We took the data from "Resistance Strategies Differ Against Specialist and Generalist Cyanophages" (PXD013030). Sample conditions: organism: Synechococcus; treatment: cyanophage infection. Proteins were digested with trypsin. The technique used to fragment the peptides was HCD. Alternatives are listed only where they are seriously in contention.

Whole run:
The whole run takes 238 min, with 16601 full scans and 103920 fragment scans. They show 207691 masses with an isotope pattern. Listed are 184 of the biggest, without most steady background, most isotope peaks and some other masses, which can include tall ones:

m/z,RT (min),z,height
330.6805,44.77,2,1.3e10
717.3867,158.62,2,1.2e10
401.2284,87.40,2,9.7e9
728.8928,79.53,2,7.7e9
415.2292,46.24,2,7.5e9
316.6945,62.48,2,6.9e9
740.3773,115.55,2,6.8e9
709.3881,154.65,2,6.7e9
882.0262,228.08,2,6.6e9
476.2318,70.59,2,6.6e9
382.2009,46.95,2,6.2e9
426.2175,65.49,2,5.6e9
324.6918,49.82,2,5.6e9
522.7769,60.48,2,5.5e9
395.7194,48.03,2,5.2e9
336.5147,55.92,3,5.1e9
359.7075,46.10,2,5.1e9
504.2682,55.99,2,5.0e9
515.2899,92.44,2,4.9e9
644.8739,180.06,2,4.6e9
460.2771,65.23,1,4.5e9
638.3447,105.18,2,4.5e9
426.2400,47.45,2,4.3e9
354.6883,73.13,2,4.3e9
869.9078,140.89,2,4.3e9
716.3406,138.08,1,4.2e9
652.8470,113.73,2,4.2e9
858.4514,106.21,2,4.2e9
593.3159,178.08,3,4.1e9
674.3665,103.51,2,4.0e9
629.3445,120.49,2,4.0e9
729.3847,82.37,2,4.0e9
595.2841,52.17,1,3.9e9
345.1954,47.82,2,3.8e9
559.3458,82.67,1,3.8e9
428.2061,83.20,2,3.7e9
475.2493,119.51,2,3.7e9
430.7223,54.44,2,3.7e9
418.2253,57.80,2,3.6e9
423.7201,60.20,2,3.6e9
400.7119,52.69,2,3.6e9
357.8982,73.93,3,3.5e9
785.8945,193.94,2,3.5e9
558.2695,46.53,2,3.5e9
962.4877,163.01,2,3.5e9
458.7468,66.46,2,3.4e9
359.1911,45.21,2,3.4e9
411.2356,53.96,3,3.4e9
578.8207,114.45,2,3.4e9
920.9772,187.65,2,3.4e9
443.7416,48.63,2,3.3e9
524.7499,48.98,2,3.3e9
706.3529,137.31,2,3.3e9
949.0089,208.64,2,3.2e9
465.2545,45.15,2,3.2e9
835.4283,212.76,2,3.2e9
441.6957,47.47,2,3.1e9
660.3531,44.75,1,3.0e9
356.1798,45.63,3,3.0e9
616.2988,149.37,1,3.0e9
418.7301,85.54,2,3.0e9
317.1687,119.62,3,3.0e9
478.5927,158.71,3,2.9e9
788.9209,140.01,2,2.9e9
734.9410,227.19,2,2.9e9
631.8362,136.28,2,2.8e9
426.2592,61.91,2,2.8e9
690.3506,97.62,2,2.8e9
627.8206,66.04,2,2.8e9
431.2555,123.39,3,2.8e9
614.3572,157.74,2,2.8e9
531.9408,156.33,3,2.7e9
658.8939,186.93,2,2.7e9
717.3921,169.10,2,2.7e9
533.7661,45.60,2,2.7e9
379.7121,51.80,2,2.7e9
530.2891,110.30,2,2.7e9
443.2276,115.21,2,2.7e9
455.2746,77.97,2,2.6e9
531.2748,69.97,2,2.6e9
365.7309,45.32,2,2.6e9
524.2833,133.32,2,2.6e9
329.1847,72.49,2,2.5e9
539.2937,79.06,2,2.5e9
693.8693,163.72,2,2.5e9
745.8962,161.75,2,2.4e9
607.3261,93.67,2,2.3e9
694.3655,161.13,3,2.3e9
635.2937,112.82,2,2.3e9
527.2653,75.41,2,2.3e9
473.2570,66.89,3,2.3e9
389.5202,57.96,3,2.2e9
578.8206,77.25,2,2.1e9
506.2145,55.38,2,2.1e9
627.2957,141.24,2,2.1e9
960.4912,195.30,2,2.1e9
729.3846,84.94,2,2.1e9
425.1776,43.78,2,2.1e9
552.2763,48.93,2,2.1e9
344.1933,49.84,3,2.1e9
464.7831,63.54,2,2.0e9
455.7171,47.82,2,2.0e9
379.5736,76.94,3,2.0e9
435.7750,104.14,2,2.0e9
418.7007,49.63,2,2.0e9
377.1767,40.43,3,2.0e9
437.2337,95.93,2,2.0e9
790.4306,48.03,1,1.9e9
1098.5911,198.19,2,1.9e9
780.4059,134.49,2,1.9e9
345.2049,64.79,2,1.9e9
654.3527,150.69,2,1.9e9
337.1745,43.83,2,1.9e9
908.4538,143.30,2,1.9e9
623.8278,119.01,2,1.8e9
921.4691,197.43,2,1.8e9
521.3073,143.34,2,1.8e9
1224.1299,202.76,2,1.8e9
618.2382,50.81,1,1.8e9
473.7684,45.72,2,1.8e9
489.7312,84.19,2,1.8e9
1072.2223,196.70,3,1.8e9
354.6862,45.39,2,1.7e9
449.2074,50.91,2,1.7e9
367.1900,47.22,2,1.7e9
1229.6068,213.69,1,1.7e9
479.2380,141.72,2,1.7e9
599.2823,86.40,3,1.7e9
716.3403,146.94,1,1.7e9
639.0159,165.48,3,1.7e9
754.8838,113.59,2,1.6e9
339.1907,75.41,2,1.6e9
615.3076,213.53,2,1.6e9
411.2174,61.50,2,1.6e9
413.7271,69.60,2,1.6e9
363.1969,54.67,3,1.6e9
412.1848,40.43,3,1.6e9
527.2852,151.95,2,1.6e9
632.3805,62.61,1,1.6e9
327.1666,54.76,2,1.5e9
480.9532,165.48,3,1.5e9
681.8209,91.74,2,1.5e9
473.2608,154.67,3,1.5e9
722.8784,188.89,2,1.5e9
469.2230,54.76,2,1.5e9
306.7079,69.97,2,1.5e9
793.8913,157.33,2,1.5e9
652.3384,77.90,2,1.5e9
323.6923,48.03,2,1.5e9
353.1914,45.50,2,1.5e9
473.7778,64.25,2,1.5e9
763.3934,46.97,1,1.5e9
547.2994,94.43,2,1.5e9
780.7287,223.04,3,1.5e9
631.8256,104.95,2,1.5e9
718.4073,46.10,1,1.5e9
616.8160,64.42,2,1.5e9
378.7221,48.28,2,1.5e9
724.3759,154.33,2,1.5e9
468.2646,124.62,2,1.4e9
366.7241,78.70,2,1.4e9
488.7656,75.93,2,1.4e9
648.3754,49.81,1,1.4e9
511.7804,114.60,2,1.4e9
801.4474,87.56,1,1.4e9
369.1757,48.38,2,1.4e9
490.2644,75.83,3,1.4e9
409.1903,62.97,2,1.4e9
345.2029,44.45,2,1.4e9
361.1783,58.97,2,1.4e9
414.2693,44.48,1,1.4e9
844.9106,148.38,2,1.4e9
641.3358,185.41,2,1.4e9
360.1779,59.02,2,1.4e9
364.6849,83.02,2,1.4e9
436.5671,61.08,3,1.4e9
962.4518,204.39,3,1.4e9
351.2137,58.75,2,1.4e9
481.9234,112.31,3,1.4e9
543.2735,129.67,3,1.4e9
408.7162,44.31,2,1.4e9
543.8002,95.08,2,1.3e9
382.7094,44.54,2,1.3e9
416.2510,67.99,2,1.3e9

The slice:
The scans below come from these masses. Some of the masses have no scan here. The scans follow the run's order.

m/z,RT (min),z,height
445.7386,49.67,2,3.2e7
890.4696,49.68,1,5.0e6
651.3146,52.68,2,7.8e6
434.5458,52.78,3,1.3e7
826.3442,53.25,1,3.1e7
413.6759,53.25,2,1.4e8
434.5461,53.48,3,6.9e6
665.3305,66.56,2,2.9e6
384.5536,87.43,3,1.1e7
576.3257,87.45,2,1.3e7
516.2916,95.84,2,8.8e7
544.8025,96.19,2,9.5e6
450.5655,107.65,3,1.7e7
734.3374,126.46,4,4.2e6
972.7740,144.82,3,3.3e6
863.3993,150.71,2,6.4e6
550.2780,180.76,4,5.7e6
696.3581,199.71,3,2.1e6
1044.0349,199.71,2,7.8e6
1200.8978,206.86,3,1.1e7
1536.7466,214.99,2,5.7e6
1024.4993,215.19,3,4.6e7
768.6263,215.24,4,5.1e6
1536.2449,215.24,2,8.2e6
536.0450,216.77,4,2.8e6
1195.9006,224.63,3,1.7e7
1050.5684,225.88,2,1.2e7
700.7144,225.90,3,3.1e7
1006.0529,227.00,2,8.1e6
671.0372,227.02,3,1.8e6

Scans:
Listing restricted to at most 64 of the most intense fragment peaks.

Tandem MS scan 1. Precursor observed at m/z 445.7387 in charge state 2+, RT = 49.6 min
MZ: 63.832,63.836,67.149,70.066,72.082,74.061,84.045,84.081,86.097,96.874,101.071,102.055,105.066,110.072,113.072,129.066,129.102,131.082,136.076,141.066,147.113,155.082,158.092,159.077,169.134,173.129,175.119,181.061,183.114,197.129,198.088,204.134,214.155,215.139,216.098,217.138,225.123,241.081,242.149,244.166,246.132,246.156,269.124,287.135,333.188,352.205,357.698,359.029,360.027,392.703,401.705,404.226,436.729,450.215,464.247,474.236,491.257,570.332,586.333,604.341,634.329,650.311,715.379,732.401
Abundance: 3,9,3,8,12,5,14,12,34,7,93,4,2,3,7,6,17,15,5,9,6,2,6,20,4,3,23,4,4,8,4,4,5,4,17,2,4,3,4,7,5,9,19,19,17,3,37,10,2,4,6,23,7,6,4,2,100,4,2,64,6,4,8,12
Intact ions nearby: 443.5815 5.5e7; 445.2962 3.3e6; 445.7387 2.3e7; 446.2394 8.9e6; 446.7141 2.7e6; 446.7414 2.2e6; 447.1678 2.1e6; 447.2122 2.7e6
Peptide matches:
#1 ASQLSASAR, 99%
Peak assignments: 84.045: Q-NH3 immonium, 86.097: L/I immonium, 101.071: Q immonium, 131.082: a2, 141.066: b2-H2O, 158.092: y1-NH3, 159.077: b2, 175.119: y1, 198.088: internal SQ-H2O, 214.155: internal QL-CO, 216.098: internal SQ, 242.149: internal QL, 246.132: y5++, 246.156: y2, 269.124: b3-H2O, 287.135: b3, 333.188: y3, 357.698: y7-H2O++, 401.705: y8-NH3++, 404.226: y4, 436.729: p-H2O++, 474.236: y5-NH3, 491.257: y5, 586.333: y6-H2O, 604.341: y6, 715.379: y7-NH3, 732.401: y7

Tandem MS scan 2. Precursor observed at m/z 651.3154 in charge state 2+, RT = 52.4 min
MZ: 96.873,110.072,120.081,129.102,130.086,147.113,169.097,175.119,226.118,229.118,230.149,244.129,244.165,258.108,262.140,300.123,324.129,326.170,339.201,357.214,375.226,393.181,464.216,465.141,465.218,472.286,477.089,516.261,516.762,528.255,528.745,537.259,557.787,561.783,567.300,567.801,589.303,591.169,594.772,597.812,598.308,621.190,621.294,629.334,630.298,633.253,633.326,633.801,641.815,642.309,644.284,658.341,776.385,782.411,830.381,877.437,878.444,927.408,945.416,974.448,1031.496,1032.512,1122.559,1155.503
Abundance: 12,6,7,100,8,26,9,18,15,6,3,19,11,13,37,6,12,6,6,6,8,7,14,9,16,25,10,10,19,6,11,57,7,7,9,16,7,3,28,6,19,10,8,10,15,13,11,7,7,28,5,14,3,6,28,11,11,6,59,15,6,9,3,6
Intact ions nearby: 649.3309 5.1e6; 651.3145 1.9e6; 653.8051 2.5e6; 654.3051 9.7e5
Peptide matches:
#1 LDKN[+0.9840]GDGEPIDK, 99%
Peak assignments: 129.102: y1-H2O, 130.086: y1-NH3, 147.113: y1, 229.118: b2, 244.129: y2-H2O, 262.140: y2, 326.170: internal PID, 339.201: b3-H2O, 357.214: b3, 375.226: y3, 528.255: y10-H2O++, 528.745: y10-NH3++, 537.259: y10++, 594.772: y11++, 642.309: p-H2O++, 644.284: b6, 658.341: y6, 830.381: y8, 927.408: b9, 945.416: y9

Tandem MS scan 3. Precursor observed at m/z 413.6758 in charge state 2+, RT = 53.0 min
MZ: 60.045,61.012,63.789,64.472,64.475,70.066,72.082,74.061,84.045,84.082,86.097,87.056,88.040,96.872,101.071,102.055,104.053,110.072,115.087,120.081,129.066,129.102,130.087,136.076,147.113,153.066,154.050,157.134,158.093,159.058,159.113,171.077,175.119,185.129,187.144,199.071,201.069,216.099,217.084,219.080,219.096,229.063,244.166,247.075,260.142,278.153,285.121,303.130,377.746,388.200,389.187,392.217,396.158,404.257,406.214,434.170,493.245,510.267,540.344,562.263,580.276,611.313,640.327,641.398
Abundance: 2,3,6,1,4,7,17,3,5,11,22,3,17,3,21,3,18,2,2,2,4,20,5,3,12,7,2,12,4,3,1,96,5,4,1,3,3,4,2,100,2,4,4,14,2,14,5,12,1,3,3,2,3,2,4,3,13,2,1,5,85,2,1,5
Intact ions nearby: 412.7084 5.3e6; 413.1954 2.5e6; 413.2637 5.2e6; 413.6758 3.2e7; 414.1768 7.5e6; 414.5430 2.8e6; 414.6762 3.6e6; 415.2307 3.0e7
Peptide matches:
#1 DMSSQMK, 99%
Peak assignments: 60.045: S immonium, 84.045: Q-NH3 immonium, 84.082: K-NH3 immonium, 88.040: a1, 101.071: Q immonium, 104.053: M immonium, 129.102: y1-H2O, 130.087: y1-NH3, 147.113: y1, 216.099: internal SQ, 219.080: a2, 229.063: b2-H2O, 247.075: b2, 260.142: y2-H2O, 278.153: y2, 285.121: internal SSQ-H2O, 303.130: internal SSQ, 388.200: y3-H2O, 389.187: y3-NH3, 406.214: y3, 434.170: internal MSSQ, 493.245: y4, 562.263: y5-H2O, 580.276: y5

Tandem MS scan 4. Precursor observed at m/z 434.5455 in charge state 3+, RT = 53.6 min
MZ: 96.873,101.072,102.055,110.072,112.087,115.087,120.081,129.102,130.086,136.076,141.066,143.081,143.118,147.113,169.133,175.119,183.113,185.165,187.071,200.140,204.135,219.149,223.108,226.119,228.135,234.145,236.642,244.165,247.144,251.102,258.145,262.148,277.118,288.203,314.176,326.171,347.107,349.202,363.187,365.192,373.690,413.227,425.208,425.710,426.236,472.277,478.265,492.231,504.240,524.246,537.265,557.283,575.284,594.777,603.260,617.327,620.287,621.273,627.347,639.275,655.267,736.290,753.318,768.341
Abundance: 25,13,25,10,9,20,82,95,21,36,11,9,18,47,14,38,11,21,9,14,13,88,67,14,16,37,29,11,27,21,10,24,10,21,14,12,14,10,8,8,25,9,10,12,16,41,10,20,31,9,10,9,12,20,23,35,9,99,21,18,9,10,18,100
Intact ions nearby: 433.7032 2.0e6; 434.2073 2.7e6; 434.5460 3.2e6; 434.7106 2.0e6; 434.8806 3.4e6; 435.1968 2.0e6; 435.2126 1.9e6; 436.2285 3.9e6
Same neutral mass as scan 2, at another charge. The peaks in common include scan 2's y1, y10++ and y11++.
Peptide matches:
#1 LDKN[+0.9840]GDGEPIDK, 65%
#2 other, 35%
Peak assignments: 102.055: E immonium, 129.102: y1-H2O, 130.086: y1-NH3, 147.113: y1, 236.642: y4++, 472.277: y4, 537.265: y10++, 594.777: y11++

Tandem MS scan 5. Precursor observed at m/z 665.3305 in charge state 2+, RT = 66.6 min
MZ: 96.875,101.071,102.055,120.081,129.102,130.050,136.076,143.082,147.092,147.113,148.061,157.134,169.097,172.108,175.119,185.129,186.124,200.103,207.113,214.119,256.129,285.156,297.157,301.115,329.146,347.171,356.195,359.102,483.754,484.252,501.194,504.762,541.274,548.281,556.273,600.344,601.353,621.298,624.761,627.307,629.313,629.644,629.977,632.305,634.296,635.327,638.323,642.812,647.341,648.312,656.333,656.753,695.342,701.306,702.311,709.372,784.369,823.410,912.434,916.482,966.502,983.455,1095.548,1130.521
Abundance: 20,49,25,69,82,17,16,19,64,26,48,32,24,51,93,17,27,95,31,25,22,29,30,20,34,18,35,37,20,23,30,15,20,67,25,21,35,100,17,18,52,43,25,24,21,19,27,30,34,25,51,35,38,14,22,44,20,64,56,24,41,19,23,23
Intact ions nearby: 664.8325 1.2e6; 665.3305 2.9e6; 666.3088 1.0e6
Peptide matches: none found

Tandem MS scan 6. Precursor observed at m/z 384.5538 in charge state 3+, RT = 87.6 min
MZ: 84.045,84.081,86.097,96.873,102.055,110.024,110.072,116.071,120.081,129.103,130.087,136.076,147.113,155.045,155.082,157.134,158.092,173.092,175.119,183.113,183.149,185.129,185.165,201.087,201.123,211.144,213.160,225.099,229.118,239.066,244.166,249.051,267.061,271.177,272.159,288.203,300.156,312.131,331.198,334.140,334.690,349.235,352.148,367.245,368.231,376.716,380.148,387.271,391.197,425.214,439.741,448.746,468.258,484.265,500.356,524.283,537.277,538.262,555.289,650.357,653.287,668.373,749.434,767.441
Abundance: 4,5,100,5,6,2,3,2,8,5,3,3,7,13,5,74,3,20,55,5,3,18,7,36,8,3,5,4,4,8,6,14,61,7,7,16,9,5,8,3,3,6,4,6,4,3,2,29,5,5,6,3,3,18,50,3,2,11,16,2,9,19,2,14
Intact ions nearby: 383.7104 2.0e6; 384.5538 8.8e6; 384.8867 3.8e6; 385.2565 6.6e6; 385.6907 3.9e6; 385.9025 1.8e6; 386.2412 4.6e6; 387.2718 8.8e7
Peptide matches:
#1 AIAEVLSHSPK, 99%
Peak assignments: 84.045: E-H2O immonium, 84.081: K-NH3 immonium, 86.097: L/I immonium, 102.055: E immonium, 110.072: H immonium, 129.103: y1-H2O, 130.087: y1-NH3, 147.113: y1, 157.134: a2, 173.092: internal AE-CO, 183.113: internal LS-H2O, 185.129: b2, 185.165: internal VL-CO, 201.087: internal AE, 201.123: internal LS, 213.160: internal VL, 225.099: internal SH, 229.118: internal EV, 244.166: y2, 300.156: internal AEV, 312.131: internal SHS, 331.198: y3, 334.690: y6++, 425.214: internal LSHS, 439.741: y8-H2O++, 448.746: y8++, 468.258: y4, 484.265: y9++, 537.277: y5-H2O, 538.262: y5-NH3, 555.289: y5, 650.357: y6-H2O, 668.373: y6, 749.434: y7-H2O, 767.441: y7

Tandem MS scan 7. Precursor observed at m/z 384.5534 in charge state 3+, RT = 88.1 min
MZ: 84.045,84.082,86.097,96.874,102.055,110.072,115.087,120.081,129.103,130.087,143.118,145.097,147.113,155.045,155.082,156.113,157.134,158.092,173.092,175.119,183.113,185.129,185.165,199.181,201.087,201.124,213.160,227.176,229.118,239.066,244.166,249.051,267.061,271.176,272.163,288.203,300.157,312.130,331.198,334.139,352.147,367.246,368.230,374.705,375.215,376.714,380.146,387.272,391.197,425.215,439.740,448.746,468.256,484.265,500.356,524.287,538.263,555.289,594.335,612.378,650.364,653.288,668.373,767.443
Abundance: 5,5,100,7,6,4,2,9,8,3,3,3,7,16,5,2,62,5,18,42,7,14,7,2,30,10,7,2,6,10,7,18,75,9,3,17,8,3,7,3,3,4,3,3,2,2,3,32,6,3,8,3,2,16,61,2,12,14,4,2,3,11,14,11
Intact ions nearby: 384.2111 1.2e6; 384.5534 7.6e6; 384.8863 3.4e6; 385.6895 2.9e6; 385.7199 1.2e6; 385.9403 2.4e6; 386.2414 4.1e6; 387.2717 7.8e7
The same precursor as scan 6 and at about the same time. Recurring here: that scan's y2, y3, y4, y5, y6, y7, y8++ and y9++.
Peptide matches:
#1 AIAEVLSHSPK, 99%
Peak assignments: 84.045: E-H2O immonium, 84.082: K-NH3 immonium, 86.097: L/I immonium, 102.055: E immonium, 110.072: H immonium, 129.103: y1-H2O, 130.087: y1-NH3, 147.113: y1, 157.134: a2, 185.129: b2, 244.166: y2, 300.157: internal AEV, 312.130: internal SHS, 331.198: y3, 375.215: y7-H2O++, 425.215: internal LSHS, 439.740: y8-H2O++, 448.746: y8++, 468.256: y4, 484.265: y9++, 538.263: y5-NH3, 555.289: y5, 650.364: y6-H2O, 668.373: y6, 767.443: y7

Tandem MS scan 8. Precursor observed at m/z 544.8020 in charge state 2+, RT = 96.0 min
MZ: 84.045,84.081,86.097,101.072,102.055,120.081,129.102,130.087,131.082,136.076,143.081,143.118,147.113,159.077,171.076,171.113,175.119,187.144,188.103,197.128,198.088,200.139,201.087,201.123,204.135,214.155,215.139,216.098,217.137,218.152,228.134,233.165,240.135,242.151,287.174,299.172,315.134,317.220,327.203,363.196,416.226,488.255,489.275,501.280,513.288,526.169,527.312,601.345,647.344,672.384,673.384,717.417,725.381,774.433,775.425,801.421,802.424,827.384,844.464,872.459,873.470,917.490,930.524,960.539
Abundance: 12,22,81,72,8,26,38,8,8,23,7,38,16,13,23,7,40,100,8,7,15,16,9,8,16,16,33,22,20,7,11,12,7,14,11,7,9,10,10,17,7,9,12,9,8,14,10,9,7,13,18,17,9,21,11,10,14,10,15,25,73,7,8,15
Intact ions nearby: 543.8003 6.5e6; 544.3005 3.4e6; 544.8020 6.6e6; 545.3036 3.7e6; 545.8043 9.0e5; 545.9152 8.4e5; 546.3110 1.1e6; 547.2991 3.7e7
Peptide matches:
#1 ASGVNTE[+57.0215]LLK, 25%
#2 other, 75%
Peak assignments: 84.081: K-NH3 immonium, 86.097: L/I immonium, 129.102: y1-H2O, 130.087: y1-NH3, 131.082: a2, 147.113: y1, 159.077: b2, 188.103: a3, 198.088: b3-H2O, 216.098: b3, 774.433: y6, 930.524: y8

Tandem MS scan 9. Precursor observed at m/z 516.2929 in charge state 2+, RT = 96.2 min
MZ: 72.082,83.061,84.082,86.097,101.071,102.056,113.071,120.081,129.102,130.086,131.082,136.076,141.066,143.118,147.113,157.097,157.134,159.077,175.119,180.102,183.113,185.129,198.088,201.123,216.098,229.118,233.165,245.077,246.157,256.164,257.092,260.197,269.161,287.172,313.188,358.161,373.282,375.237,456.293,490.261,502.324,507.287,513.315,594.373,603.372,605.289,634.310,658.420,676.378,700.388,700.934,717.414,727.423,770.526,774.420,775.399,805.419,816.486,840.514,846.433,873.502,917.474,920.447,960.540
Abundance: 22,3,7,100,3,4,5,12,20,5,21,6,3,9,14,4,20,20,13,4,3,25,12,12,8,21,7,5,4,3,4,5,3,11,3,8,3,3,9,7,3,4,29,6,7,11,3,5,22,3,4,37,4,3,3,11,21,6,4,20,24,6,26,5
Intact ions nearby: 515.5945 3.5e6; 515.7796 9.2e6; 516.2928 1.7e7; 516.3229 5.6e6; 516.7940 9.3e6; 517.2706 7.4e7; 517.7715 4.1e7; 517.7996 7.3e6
Peptide matches:
#1 ASGVNTELLK, 99%
Peak assignments: 72.082: V immonium, 84.082: K-NH3 immonium, 86.097: L/I immonium, 102.056: E immonium, 129.102: y1-H2O, 130.086: y1-NH3, 131.082: a2, 141.066: b2-H2O, 147.113: y1, 157.097: internal GV, 159.077: b2, 198.088: b3-H2O, 216.098: b3, 260.197: y2, 373.282: y3, 502.324: y4, 507.287: p-H2O++, 603.372: y5, 700.388: y6-NH3, 717.414: y6, 816.486: y7, 873.502: y8, 960.540: y9
Probably co-isolated: IDEYGPIAR, charge 2, m/z 517.27; its peaks: 175.119: y1, 229.118: b2, 246.157: y2, 358.161: b3, 456.293: y4, 513.315: y5, 676.378: y6, 805.419: y7, 920.447: y8

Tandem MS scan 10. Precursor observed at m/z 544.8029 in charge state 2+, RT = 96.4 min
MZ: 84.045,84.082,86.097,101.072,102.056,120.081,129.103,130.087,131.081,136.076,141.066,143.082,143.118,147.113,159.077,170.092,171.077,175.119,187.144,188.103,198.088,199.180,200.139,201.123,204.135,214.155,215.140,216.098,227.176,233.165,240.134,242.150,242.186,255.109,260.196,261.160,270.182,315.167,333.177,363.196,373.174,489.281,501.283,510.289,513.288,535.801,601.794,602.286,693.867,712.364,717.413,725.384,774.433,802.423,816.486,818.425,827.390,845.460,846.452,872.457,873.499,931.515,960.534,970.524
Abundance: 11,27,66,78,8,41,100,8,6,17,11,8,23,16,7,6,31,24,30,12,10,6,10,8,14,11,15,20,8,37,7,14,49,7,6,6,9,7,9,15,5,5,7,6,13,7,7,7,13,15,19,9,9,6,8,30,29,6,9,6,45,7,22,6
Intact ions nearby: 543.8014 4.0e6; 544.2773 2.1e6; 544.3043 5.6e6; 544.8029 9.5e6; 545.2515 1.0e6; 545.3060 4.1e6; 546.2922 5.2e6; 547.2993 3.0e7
Compared with scan 9, this peptide measures about 57.02 Da heavier. Shared peaks include that scan's y1, y2, y6, y7, y8 and y9. Shifted by that mass: scan 9's b2 to 216.098.
Peptide matches:
#1 [+57.0215]-ASGVNTELLK, 70%
#2 other, 30%
Peak assignments: 84.045: E-H2O immonium, 84.082: K-NH3 immonium, 86.097: L/I immonium, 101.072: a1, 102.056: E immonium, 129.103: y1-H2O, 130.087: y1-NH3, 147.113: y1, 188.103: a2, 198.088: b2-H2O, 216.098: b2, 242.186: y2-H2O, 255.109: b3-H2O, 260.196: y2, 315.167: internal VNT, 535.801: p-H2O++, 717.413: y6, 816.486: y7, 873.499: y8, 960.534: y9

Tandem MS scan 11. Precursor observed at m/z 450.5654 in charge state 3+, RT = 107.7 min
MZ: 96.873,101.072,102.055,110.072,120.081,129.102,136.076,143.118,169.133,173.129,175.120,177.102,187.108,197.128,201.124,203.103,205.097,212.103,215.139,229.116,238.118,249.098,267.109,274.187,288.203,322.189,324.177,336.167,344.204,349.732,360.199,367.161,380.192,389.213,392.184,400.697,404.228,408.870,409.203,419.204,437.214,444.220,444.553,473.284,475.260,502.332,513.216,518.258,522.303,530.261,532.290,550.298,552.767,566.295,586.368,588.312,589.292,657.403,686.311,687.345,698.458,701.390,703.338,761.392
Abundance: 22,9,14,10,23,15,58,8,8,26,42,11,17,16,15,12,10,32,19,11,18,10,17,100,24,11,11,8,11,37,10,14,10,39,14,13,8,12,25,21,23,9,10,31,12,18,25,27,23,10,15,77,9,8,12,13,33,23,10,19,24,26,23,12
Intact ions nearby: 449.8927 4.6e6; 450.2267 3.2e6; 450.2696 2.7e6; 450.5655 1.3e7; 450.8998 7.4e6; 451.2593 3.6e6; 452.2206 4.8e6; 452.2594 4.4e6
Peptide matches:
#1 EHLGLPNAEDVR, 99%
Peak assignments: 102.055: a1, 110.072: H immonium, 175.120: y1, 212.103: internal PN, 249.098: b2-H2O, 267.109: b2, 274.187: y2, 324.177: b6++, 380.192: b3, 389.213: y3, 392.184: y7-NH3++, 400.697: y7++, 419.204: b4-H2O, 437.214: b4, 518.258: y4, 522.303: a5, 532.290: b5-H2O, 550.298: b5, 589.292: y5, 686.311: y6-NH3, 703.338: y6, 761.392: b7
Probably co-isolated: ELAIIQGR, charge 2, m/z 450.27; its peaks: 360.199: y3, 473.284: y4, 586.368: y5, 657.403: y6

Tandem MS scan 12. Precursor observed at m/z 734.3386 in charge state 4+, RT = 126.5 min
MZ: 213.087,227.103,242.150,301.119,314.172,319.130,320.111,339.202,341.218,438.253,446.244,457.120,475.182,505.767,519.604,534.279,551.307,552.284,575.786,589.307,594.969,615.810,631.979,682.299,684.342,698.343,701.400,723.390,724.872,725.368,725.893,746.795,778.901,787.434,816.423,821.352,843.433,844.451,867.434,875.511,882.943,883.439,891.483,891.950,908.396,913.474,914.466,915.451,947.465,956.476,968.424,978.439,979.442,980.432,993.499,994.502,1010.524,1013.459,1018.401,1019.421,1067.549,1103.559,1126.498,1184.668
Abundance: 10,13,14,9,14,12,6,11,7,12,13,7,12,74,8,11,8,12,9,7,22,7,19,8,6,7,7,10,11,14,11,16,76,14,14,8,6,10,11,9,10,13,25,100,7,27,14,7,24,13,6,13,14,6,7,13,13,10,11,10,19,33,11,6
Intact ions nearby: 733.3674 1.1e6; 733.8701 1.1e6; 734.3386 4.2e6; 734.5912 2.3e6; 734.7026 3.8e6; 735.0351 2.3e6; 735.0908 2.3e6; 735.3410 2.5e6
Peptide matches:
#1 C[+57.0215]C[+57.0215]DKPATANPDFDPLQPDPATAAAPHR at M+1, 90%
Peak assignments: 339.202: internal PLQ, 446.244: y9++, 475.182: internal PDFD, 519.604: y15+++, 534.279: y5-NH3, 551.307: y5, 552.284: y11++, 723.390: y7, 746.795: b13++, 778.901: y15++, 843.433: y16-H2O++, 891.483: y9, 1018.401: b9, 1103.559: y11

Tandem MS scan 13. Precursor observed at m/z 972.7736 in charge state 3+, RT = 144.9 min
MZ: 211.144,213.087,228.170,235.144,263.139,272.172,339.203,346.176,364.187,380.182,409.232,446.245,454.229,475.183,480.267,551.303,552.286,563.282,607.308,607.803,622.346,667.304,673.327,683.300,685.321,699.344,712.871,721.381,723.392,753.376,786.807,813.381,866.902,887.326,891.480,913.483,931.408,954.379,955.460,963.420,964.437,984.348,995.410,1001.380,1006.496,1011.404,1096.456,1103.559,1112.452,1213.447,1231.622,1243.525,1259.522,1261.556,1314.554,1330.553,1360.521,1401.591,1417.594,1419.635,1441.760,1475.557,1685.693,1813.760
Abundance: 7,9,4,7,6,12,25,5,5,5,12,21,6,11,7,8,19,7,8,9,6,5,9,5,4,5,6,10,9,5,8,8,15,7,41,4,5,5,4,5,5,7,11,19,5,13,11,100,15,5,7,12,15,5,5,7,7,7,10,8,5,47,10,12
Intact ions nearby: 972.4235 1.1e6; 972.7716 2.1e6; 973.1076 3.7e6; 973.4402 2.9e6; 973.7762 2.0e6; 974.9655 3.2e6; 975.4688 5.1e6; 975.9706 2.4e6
Peptide matches:
#1 C[+39.9949]C[+57.0215]DKPATANPDFDPLQPDPATAAAPHR, 65%
#2 other, 35%
Peak assignments: 211.144: internal PL, 213.087: internal PD, 339.203: internal PLQ, 409.232: y3, 446.245: y9++, 454.229: internal DPLQ, 475.183: internal PDFD, 480.267: y4, 551.303: y5, 552.286: y11++, 607.308: y12-H2O++, 607.803: y12-NH3++, 622.346: y6, 685.321: internal PDFDPL, 712.871: y14-NH3++, 721.381: y14++, 723.392: y7, 786.807: b14++, 887.326: b8, 891.480: y9, 984.348: b9-NH3, 1001.380: b9, 1006.496: y10, 1103.559: y11, 1213.447: b11, 1231.622: y12, 1360.521: b12, 1441.760: y14, 1475.557: b13, 1685.693: b15, 1813.760: b16

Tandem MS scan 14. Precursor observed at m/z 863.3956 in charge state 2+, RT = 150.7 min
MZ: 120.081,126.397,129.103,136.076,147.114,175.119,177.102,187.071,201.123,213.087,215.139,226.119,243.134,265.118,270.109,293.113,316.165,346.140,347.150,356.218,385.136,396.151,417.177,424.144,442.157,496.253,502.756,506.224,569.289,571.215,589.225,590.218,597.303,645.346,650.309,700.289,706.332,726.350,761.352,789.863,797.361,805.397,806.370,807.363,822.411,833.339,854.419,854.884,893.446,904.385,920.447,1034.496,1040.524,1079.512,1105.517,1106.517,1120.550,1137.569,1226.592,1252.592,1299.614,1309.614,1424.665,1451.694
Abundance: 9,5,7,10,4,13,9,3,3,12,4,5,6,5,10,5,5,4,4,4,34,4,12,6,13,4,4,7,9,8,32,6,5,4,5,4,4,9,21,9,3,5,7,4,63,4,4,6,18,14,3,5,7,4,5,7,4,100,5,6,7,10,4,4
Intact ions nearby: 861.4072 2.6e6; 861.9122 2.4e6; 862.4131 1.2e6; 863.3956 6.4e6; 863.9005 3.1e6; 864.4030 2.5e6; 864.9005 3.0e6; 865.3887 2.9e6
Peptide matches:
#1 FGPDGDPFAPQTSYAR, 99%
Peak assignments: 120.081: F immonium, 136.076: Y immonium, 175.119: y1, 177.102: a2, 213.087: internal PD, 226.119: internal PQ, 270.109: internal GPD, 316.165: internal PFA, 385.136: internal PDGD, 417.177: b4, 496.253: y4, 569.289: y10++, 571.215: b6-H2O, 589.225: b6, 597.303: y5, 761.352: y14++, 789.863: y15++, 822.411: y7, 854.884: p-NH3++, 893.446: y8, 904.385: b9, 1040.524: y9, 1120.550: y10-NH3, 1137.569: y10, 1252.592: y11, 1309.614: y12

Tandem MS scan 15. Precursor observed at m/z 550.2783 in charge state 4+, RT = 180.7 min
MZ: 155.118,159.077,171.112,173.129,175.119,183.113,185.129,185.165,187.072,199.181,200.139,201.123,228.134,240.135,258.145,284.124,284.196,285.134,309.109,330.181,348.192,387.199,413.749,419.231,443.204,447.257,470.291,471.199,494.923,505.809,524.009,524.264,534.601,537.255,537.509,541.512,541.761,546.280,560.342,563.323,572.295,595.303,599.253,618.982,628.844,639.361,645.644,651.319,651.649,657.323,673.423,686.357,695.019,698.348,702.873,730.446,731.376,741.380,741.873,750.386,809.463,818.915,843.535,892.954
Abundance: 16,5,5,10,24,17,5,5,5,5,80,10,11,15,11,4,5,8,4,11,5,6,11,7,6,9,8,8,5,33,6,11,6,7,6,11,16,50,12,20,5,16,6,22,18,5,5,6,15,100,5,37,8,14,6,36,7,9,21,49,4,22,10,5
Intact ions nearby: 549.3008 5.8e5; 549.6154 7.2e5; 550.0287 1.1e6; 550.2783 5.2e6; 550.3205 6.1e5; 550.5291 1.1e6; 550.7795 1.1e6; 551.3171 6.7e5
Peptide matches:
#1 NIDAFHQDMDALGILRPDR at M+1, 99%
Peak assignments: 159.077: internal DA-CO, 171.112: internal LG, 175.119: y1, 185.129: internal AL, 187.072: internal DA, 200.139: a2, 228.134: b2, 284.196: internal LGI, 285.134: internal FH, 387.199: y3, 413.749: y7++, 470.291: y8++, 471.199: internal DAFH, 505.809: y9++, 546.280: y14+++, 563.323: y10++, 595.303: y15+++, 618.982: y16+++, 628.844: y11++, 639.361: y5-NH3, 657.323: y17+++, 686.357: y12++, 695.019: y18+++, 741.380: y13-H2O++, 741.873: y13-NH3++, 750.386: y13++, 809.463: y7-NH3, 818.915: y14++

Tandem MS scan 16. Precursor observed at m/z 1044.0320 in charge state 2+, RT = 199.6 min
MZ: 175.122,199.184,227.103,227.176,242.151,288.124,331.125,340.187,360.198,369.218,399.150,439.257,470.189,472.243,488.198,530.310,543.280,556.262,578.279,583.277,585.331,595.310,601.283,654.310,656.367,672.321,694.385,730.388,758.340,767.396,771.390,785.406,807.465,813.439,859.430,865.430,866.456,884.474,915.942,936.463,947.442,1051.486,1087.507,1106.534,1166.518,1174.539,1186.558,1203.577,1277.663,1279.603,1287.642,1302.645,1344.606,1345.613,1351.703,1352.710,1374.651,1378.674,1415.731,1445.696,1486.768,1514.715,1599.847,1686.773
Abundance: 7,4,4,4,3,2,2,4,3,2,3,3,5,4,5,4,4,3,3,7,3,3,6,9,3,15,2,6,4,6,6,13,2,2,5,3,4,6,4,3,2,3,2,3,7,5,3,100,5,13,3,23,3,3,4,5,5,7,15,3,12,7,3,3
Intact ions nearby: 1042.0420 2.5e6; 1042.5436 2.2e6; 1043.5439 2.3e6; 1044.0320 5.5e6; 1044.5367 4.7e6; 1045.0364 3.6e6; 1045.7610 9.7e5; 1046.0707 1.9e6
Peptide matches:
#1 EATDALALVPFNDAEGLANR, 90%
Peak assignments: 175.122: y1, 242.151: internal GLA, 360.198: y3, 399.150: b4-H2O, 470.189: b5-H2O, 488.198: b5, 530.310: y5, 583.277: b6-H2O, 601.283: b6, 654.310: b7-H2O, 672.321: b7, 730.388: y7, 767.396: b8-H2O, 785.406: b8, 866.456: b9-H2O, 884.474: b9, 1106.534: y10, 1186.558: y11-NH3, 1203.577: y11, 1302.645: y12, 1415.731: y13, 1486.768: y14, 1599.847: y15

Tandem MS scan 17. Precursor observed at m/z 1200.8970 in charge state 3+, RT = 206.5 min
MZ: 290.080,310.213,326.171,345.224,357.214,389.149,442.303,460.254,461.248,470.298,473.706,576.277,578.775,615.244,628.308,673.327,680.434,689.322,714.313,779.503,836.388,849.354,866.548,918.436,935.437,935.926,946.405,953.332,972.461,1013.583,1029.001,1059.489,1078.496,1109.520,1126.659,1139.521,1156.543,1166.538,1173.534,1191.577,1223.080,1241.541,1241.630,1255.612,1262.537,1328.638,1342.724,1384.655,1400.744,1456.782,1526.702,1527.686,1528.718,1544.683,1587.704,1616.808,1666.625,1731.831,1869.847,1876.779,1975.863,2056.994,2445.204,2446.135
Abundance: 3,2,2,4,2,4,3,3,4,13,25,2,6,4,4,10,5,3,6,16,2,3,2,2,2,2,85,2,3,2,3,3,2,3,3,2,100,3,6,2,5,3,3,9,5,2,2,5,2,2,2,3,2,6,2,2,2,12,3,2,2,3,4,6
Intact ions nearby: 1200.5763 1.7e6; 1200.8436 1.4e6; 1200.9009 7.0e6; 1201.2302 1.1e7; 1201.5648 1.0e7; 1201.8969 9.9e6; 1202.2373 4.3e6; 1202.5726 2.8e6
Peptide matches:
#1 KLDIPLVSM[+15.9949]LDTNC[+57.0215]DPDLC[+57.0215]EVPIPC[+57.0215]NDDAVR, 99%
Peak assignments: 290.080: internal C[+57.0215]E, 310.213: internal PLV, 326.171: internal DIP, 345.224: y3, 357.214: b3, 389.149: internal DLC[+57.0215], 442.303: a4, 460.254: y4, 470.298: b4, 473.706: y8++, 578.775: y10++, 615.244: internal PDLC[+57.0215]E, 628.308: y11++, 680.434: b6, 689.322: y6, 714.313: internal PDLC[+57.0215]EV, 779.503: b7, 849.354: y7, 935.437: y16++, 946.405: y8, 972.461: b17++, 1029.001: b18++, 1059.489: y9, 1126.659: b10, 1139.521: y10-NH3, 1156.543: y10, 1173.534: b20++, 1223.080: b21++, 1255.612: y11, 1342.724: b12, 1384.655: y12, 1456.782: b13, 1544.683: y13, 1616.808: b14, 1731.831: b15, 1869.847: y16, 2056.994: b18

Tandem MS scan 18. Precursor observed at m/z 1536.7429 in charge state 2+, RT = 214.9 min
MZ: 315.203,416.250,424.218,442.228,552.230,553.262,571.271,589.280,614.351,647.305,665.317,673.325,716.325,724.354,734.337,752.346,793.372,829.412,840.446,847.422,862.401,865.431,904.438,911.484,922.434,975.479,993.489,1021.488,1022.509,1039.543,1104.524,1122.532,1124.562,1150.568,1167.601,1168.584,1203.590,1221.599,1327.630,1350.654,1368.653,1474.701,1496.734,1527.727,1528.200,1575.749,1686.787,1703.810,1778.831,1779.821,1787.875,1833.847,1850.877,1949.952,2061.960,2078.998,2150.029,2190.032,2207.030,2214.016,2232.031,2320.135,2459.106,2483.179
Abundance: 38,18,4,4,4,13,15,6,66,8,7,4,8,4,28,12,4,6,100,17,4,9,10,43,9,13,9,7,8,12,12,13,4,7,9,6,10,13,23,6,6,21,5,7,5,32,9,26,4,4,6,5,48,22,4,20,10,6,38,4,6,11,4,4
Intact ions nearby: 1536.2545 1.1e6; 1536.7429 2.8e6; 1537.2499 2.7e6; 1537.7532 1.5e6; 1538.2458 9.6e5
Peptide matches:
#1 SITGTEYLGAEVFQTFC[+57.0215]QQAPEPTTPAK at M+1, 99%
Peak assignments: 315.203: y3, 416.250: y4, 442.228: b5-H2O, 571.271: b6-H2O, 589.280: b6, 614.351: y6, 724.354: a7, 734.337: b7-H2O, 752.346: b7, 840.446: y8, 847.422: b8-H2O, 865.431: b8, 904.438: b9-H2O, 911.484: y9, 975.479: y17++, 993.489: b10, 1022.509: y10-NH3, 1039.543: y10, 1104.524: b11-H2O, 1122.532: b11, 1150.568: y11-NH3, 1167.601: y11, 1203.590: b12-H2O, 1221.599: b12, 1327.630: y12, 1350.654: b13-H2O, 1474.701: y13, 1496.734: b14, 1527.727: p-NH3++, 1575.749: y14, 1686.787: y15-NH3, 1703.810: y15, 1833.847: y16-NH3, 1850.877: y16, 1949.952: y17, 2061.960: y18-NH3, 2078.998: y18, 2150.029: y19, 2190.032: y20-NH3, 2207.030: y20, 2214.016: b20-H2O, 2232.031: b20, 2320.135: y21, 2483.179: y22

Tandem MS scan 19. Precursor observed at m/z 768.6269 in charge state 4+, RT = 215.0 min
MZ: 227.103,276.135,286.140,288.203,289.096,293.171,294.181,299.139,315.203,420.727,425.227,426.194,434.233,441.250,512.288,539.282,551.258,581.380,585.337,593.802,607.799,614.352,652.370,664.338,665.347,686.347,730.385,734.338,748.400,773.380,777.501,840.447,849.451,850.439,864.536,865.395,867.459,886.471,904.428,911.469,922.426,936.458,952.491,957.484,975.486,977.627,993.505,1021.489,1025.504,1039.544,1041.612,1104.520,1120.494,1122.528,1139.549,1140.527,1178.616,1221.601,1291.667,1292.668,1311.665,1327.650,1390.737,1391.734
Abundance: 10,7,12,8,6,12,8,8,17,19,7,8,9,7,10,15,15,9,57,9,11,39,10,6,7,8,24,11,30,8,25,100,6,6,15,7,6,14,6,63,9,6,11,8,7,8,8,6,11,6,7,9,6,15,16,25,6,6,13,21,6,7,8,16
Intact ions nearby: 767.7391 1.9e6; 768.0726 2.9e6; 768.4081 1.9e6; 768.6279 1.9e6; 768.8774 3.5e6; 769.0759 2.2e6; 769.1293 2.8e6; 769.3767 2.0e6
Peptide matches:
#1 SITGTEYLGAEVFQTFC[+57.0215]QQAPEPTTPAK, 90%
Peak assignments: 315.203: y3, 420.727: y8++, 614.352: y6, 734.338: b7-H2O, 840.447: y8, 975.486: y17++, 1039.544: y10, 1104.520: b11-H2O, 1122.528: b11, 1221.601: b12, 1327.650: y12

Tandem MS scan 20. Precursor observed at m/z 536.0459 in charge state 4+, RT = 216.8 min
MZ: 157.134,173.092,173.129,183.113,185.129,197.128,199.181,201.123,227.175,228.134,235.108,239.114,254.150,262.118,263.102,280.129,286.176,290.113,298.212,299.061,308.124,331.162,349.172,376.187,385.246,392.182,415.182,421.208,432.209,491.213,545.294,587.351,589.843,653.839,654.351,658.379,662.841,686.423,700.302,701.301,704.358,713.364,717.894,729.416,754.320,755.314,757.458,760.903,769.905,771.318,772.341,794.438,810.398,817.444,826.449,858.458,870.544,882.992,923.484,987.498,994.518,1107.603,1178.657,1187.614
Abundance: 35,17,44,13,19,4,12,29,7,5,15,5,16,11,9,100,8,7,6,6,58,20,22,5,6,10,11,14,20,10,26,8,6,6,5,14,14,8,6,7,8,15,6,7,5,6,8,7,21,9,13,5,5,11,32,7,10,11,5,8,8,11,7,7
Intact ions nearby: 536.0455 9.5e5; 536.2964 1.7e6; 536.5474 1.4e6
Peptide matches:
#1 VTALLITHSIEE[+57.0215]ALLMSDK, 15%
#2 VTALLITHSIEEALLM[+57.0215]SDK, 10%
#3 VTALLITH[+57.0215]SIEEALLMSDK, 10%
#4 other, 65%
The doubt is over which residue is modified.
Peak assignments, taking the likeliest candidate: 173.129: a2, 183.113: b2-H2O, 201.123: b2, 254.150: b3-H2O, 331.162: y3-H2O, 349.172: y3, 385.246: b4, 589.843: b11++

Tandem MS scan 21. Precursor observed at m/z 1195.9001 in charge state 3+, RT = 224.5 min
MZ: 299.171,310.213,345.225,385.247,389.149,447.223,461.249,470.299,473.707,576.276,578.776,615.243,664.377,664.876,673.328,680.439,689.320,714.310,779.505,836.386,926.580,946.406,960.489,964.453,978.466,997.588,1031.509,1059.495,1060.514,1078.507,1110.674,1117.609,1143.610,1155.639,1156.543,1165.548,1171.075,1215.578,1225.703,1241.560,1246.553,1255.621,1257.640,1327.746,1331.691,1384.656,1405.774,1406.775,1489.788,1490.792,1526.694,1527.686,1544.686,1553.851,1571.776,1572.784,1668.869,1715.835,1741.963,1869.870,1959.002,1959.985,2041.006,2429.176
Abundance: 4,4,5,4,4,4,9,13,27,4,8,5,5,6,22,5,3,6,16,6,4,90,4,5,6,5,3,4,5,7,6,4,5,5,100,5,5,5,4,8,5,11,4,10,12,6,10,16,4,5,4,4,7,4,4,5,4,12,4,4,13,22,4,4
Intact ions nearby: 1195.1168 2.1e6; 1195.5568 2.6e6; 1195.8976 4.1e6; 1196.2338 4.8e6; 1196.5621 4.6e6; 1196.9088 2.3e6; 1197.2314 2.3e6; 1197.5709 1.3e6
Peptide matches:
#1 KLDIPLVSMLDTNC[+57.0215]DPDLC[+57.0215]EVPIPC[+57.0215]NDDAVR at M+1, 99%
Peak assignments: 310.213: internal PLV, 345.225: y3, 389.149: internal DLC[+57.0215], 470.299: b4, 473.707: y8++, 578.776: y10++, 615.243: internal PDLC[+57.0215]E, 680.439: b6, 689.320: y6, 714.310: internal PDLC[+57.0215]EV, 779.505: b7, 946.406: y8, 964.453: b17++, 997.588: b9, 1059.495: y9, 1110.674: b10, 1156.543: y10, 1165.548: b20++, 1225.703: b11, 1255.621: y11, 1384.656: y12, 1526.694: y13-H2O, 1527.686: y13-NH3, 1544.686: y13, 1715.835: b15, 1869.870: y16, 2041.006: b18, 2429.176: b21

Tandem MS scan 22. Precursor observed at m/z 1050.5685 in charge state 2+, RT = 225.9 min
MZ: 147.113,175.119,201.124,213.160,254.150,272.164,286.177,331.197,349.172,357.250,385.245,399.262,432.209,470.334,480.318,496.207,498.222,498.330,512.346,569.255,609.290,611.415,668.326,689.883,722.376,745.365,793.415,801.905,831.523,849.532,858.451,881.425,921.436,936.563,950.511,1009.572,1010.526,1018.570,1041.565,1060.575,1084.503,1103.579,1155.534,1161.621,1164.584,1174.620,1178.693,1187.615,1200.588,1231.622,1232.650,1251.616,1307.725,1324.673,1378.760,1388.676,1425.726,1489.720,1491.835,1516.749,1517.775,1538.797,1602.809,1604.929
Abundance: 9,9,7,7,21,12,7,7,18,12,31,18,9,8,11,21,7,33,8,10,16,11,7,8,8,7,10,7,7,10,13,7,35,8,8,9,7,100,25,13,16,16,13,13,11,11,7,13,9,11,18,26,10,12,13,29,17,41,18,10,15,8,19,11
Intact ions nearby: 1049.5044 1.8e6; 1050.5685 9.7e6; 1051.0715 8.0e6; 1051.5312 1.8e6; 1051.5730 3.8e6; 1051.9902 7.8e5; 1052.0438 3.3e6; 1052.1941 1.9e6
Peptide matches:
#1 VTALLITHSIEEALLM[+15.9949]SDK, 99%
Peak assignments: 147.113: y1, 201.124: b2, 254.150: b3-H2O, 272.164: b3, 286.177: internal TAL, 349.172: y3, 357.250: a4, 385.245: b4, 399.262: internal TALL, 432.209: y4-CH4SO, 470.334: a5, 480.318: b5-H2O, 496.207: y4, 498.330: b5, 609.290: y5, 611.415: b6, 689.883: b13++, 722.376: y6, 745.365: y13++, 793.415: y7, 801.905: y14++, 858.451: y15++, 950.511: y17++, 1018.570: p-CH4SO++, 1041.565: p-H2O++, 1164.584: y10, 1187.615: y11-CH4SO, 1251.616: y11, 1307.725: b12, 1324.673: y12-CH4SO, 1378.760: b13, 1388.676: y12, 1425.726: y13-CH4SO, 1489.720: y13, 1491.835: b14, 1602.809: y14, 1604.929: b15

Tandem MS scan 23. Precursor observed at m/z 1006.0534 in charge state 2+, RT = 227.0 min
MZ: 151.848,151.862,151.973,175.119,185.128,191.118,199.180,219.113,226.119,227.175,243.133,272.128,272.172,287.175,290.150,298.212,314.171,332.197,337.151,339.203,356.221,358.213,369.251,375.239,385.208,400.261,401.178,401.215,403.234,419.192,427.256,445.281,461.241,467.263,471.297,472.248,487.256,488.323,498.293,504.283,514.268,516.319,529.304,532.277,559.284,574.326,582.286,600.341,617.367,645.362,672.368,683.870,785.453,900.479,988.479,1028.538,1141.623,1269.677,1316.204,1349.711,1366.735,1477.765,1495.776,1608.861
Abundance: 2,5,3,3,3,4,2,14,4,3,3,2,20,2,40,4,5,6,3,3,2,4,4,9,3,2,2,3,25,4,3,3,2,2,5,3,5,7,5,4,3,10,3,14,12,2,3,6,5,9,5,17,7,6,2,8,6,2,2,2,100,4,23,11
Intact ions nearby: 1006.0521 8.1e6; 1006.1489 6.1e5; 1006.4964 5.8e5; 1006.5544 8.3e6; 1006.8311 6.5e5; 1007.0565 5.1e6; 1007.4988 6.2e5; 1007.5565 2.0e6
Peptide matches:
#1 AFALLEPQLQDLLSAEPR, 90%
Peak assignments: 175.119: y1, 185.128: internal AL, 191.118: a2, 199.180: internal LL-CO, 219.113: b2, 226.119: internal PQ, 227.175: internal LL, 243.133: internal LE, 272.172: y2, 290.150: b3, 298.212: internal ALL, 332.197: internal FAL, 339.203: internal PQL, 356.221: internal LLE, 375.239: a4, 401.215: y3, 403.234: b4, 427.256: internal ALLE, 445.281: internal FALL, 467.263: internal PQLQ, 472.248: y4, 488.323: a5, 516.319: b5, 559.284: y5, 582.286: internal PQLQD, 617.367: a6, 645.362: b6, 672.368: y6, 683.870: y12++, 785.453: y7, 900.479: y8, 1028.538: y9, 1141.623: y10, 1269.677: y11, 1349.711: y12-NH3, 1366.735: y12, 1477.765: y13-H2O, 1495.776: y13, 1608.861: y14

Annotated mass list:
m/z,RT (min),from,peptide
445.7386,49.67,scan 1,ASQLSASAR
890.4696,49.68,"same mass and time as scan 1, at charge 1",ASQLSASAR
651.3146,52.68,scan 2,LDKN[+0.9840]GDGEPIDK
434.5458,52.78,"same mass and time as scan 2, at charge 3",LDKN[+0.9840]GDGEPIDK
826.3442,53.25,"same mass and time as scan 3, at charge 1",DMSSQMK
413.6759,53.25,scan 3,DMSSQMK
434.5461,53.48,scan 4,LDKN[+0.9840]GDGEPIDK (uncertain)
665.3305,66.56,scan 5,unassigned
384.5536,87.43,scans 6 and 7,AIAEVLSHSPK
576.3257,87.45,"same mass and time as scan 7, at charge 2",AIAEVLSHSPK
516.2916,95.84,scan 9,ASGVNTELLK
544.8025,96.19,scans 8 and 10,[+57.0215]-ASGVNTELLK (uncertain)
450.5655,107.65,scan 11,EHLGLPNAEDVR
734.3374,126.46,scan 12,C[+57.0215]C[+57.0215]DKPATANPDFDPLQPDPATAAAPHR at M+1
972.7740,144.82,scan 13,C[+39.9949]C[+57.0215]DKPATANPDFDPLQPDPATAAAPHR (uncertain)
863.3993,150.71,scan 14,FGPDGDPFAPQTSYAR
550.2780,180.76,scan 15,NIDAFHQDMDALGILRPDR at M+1
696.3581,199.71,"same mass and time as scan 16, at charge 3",EATDALALVPFNDAEGLANR
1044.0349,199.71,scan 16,EATDALALVPFNDAEGLANR
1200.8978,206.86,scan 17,KLDIPLVSM[+15.9949]LDTNC[+57.0215]DPDLC[+57.0215]EVPIPC[+57.0215]NDDAVR
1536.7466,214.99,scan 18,SITGTEYLGAEVFQTFC[+57.0215]QQAPEPTTPAK at M+1
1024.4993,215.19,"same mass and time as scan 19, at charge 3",SITGTEYLGAEVFQTFC[+57.0215]QQAPEPTTPAK
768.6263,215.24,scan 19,SITGTEYLGAEVFQTFC[+57.0215]QQAPEPTTPAK
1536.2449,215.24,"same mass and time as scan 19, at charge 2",SITGTEYLGAEVFQTFC[+57.0215]QQAPEPTTPAK
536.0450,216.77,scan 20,VTALLITHSIEE[+57.0215]ALLMSDK (only a guess)
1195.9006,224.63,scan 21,KLDIPLVSMLDTNC[+57.0215]DPDLC[+57.0215]EVPIPC[+57.0215]NDDAVR at M+1
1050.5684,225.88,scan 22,VTALLITHSIEEALLM[+15.9949]SDK
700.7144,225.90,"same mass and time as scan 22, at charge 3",VTALLITHSIEEALLM[+15.9949]SDK
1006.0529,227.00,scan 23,AFALLEPQLQDLLSAEPR
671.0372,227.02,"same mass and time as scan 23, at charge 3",AFALLEPQLQDLLSAEPR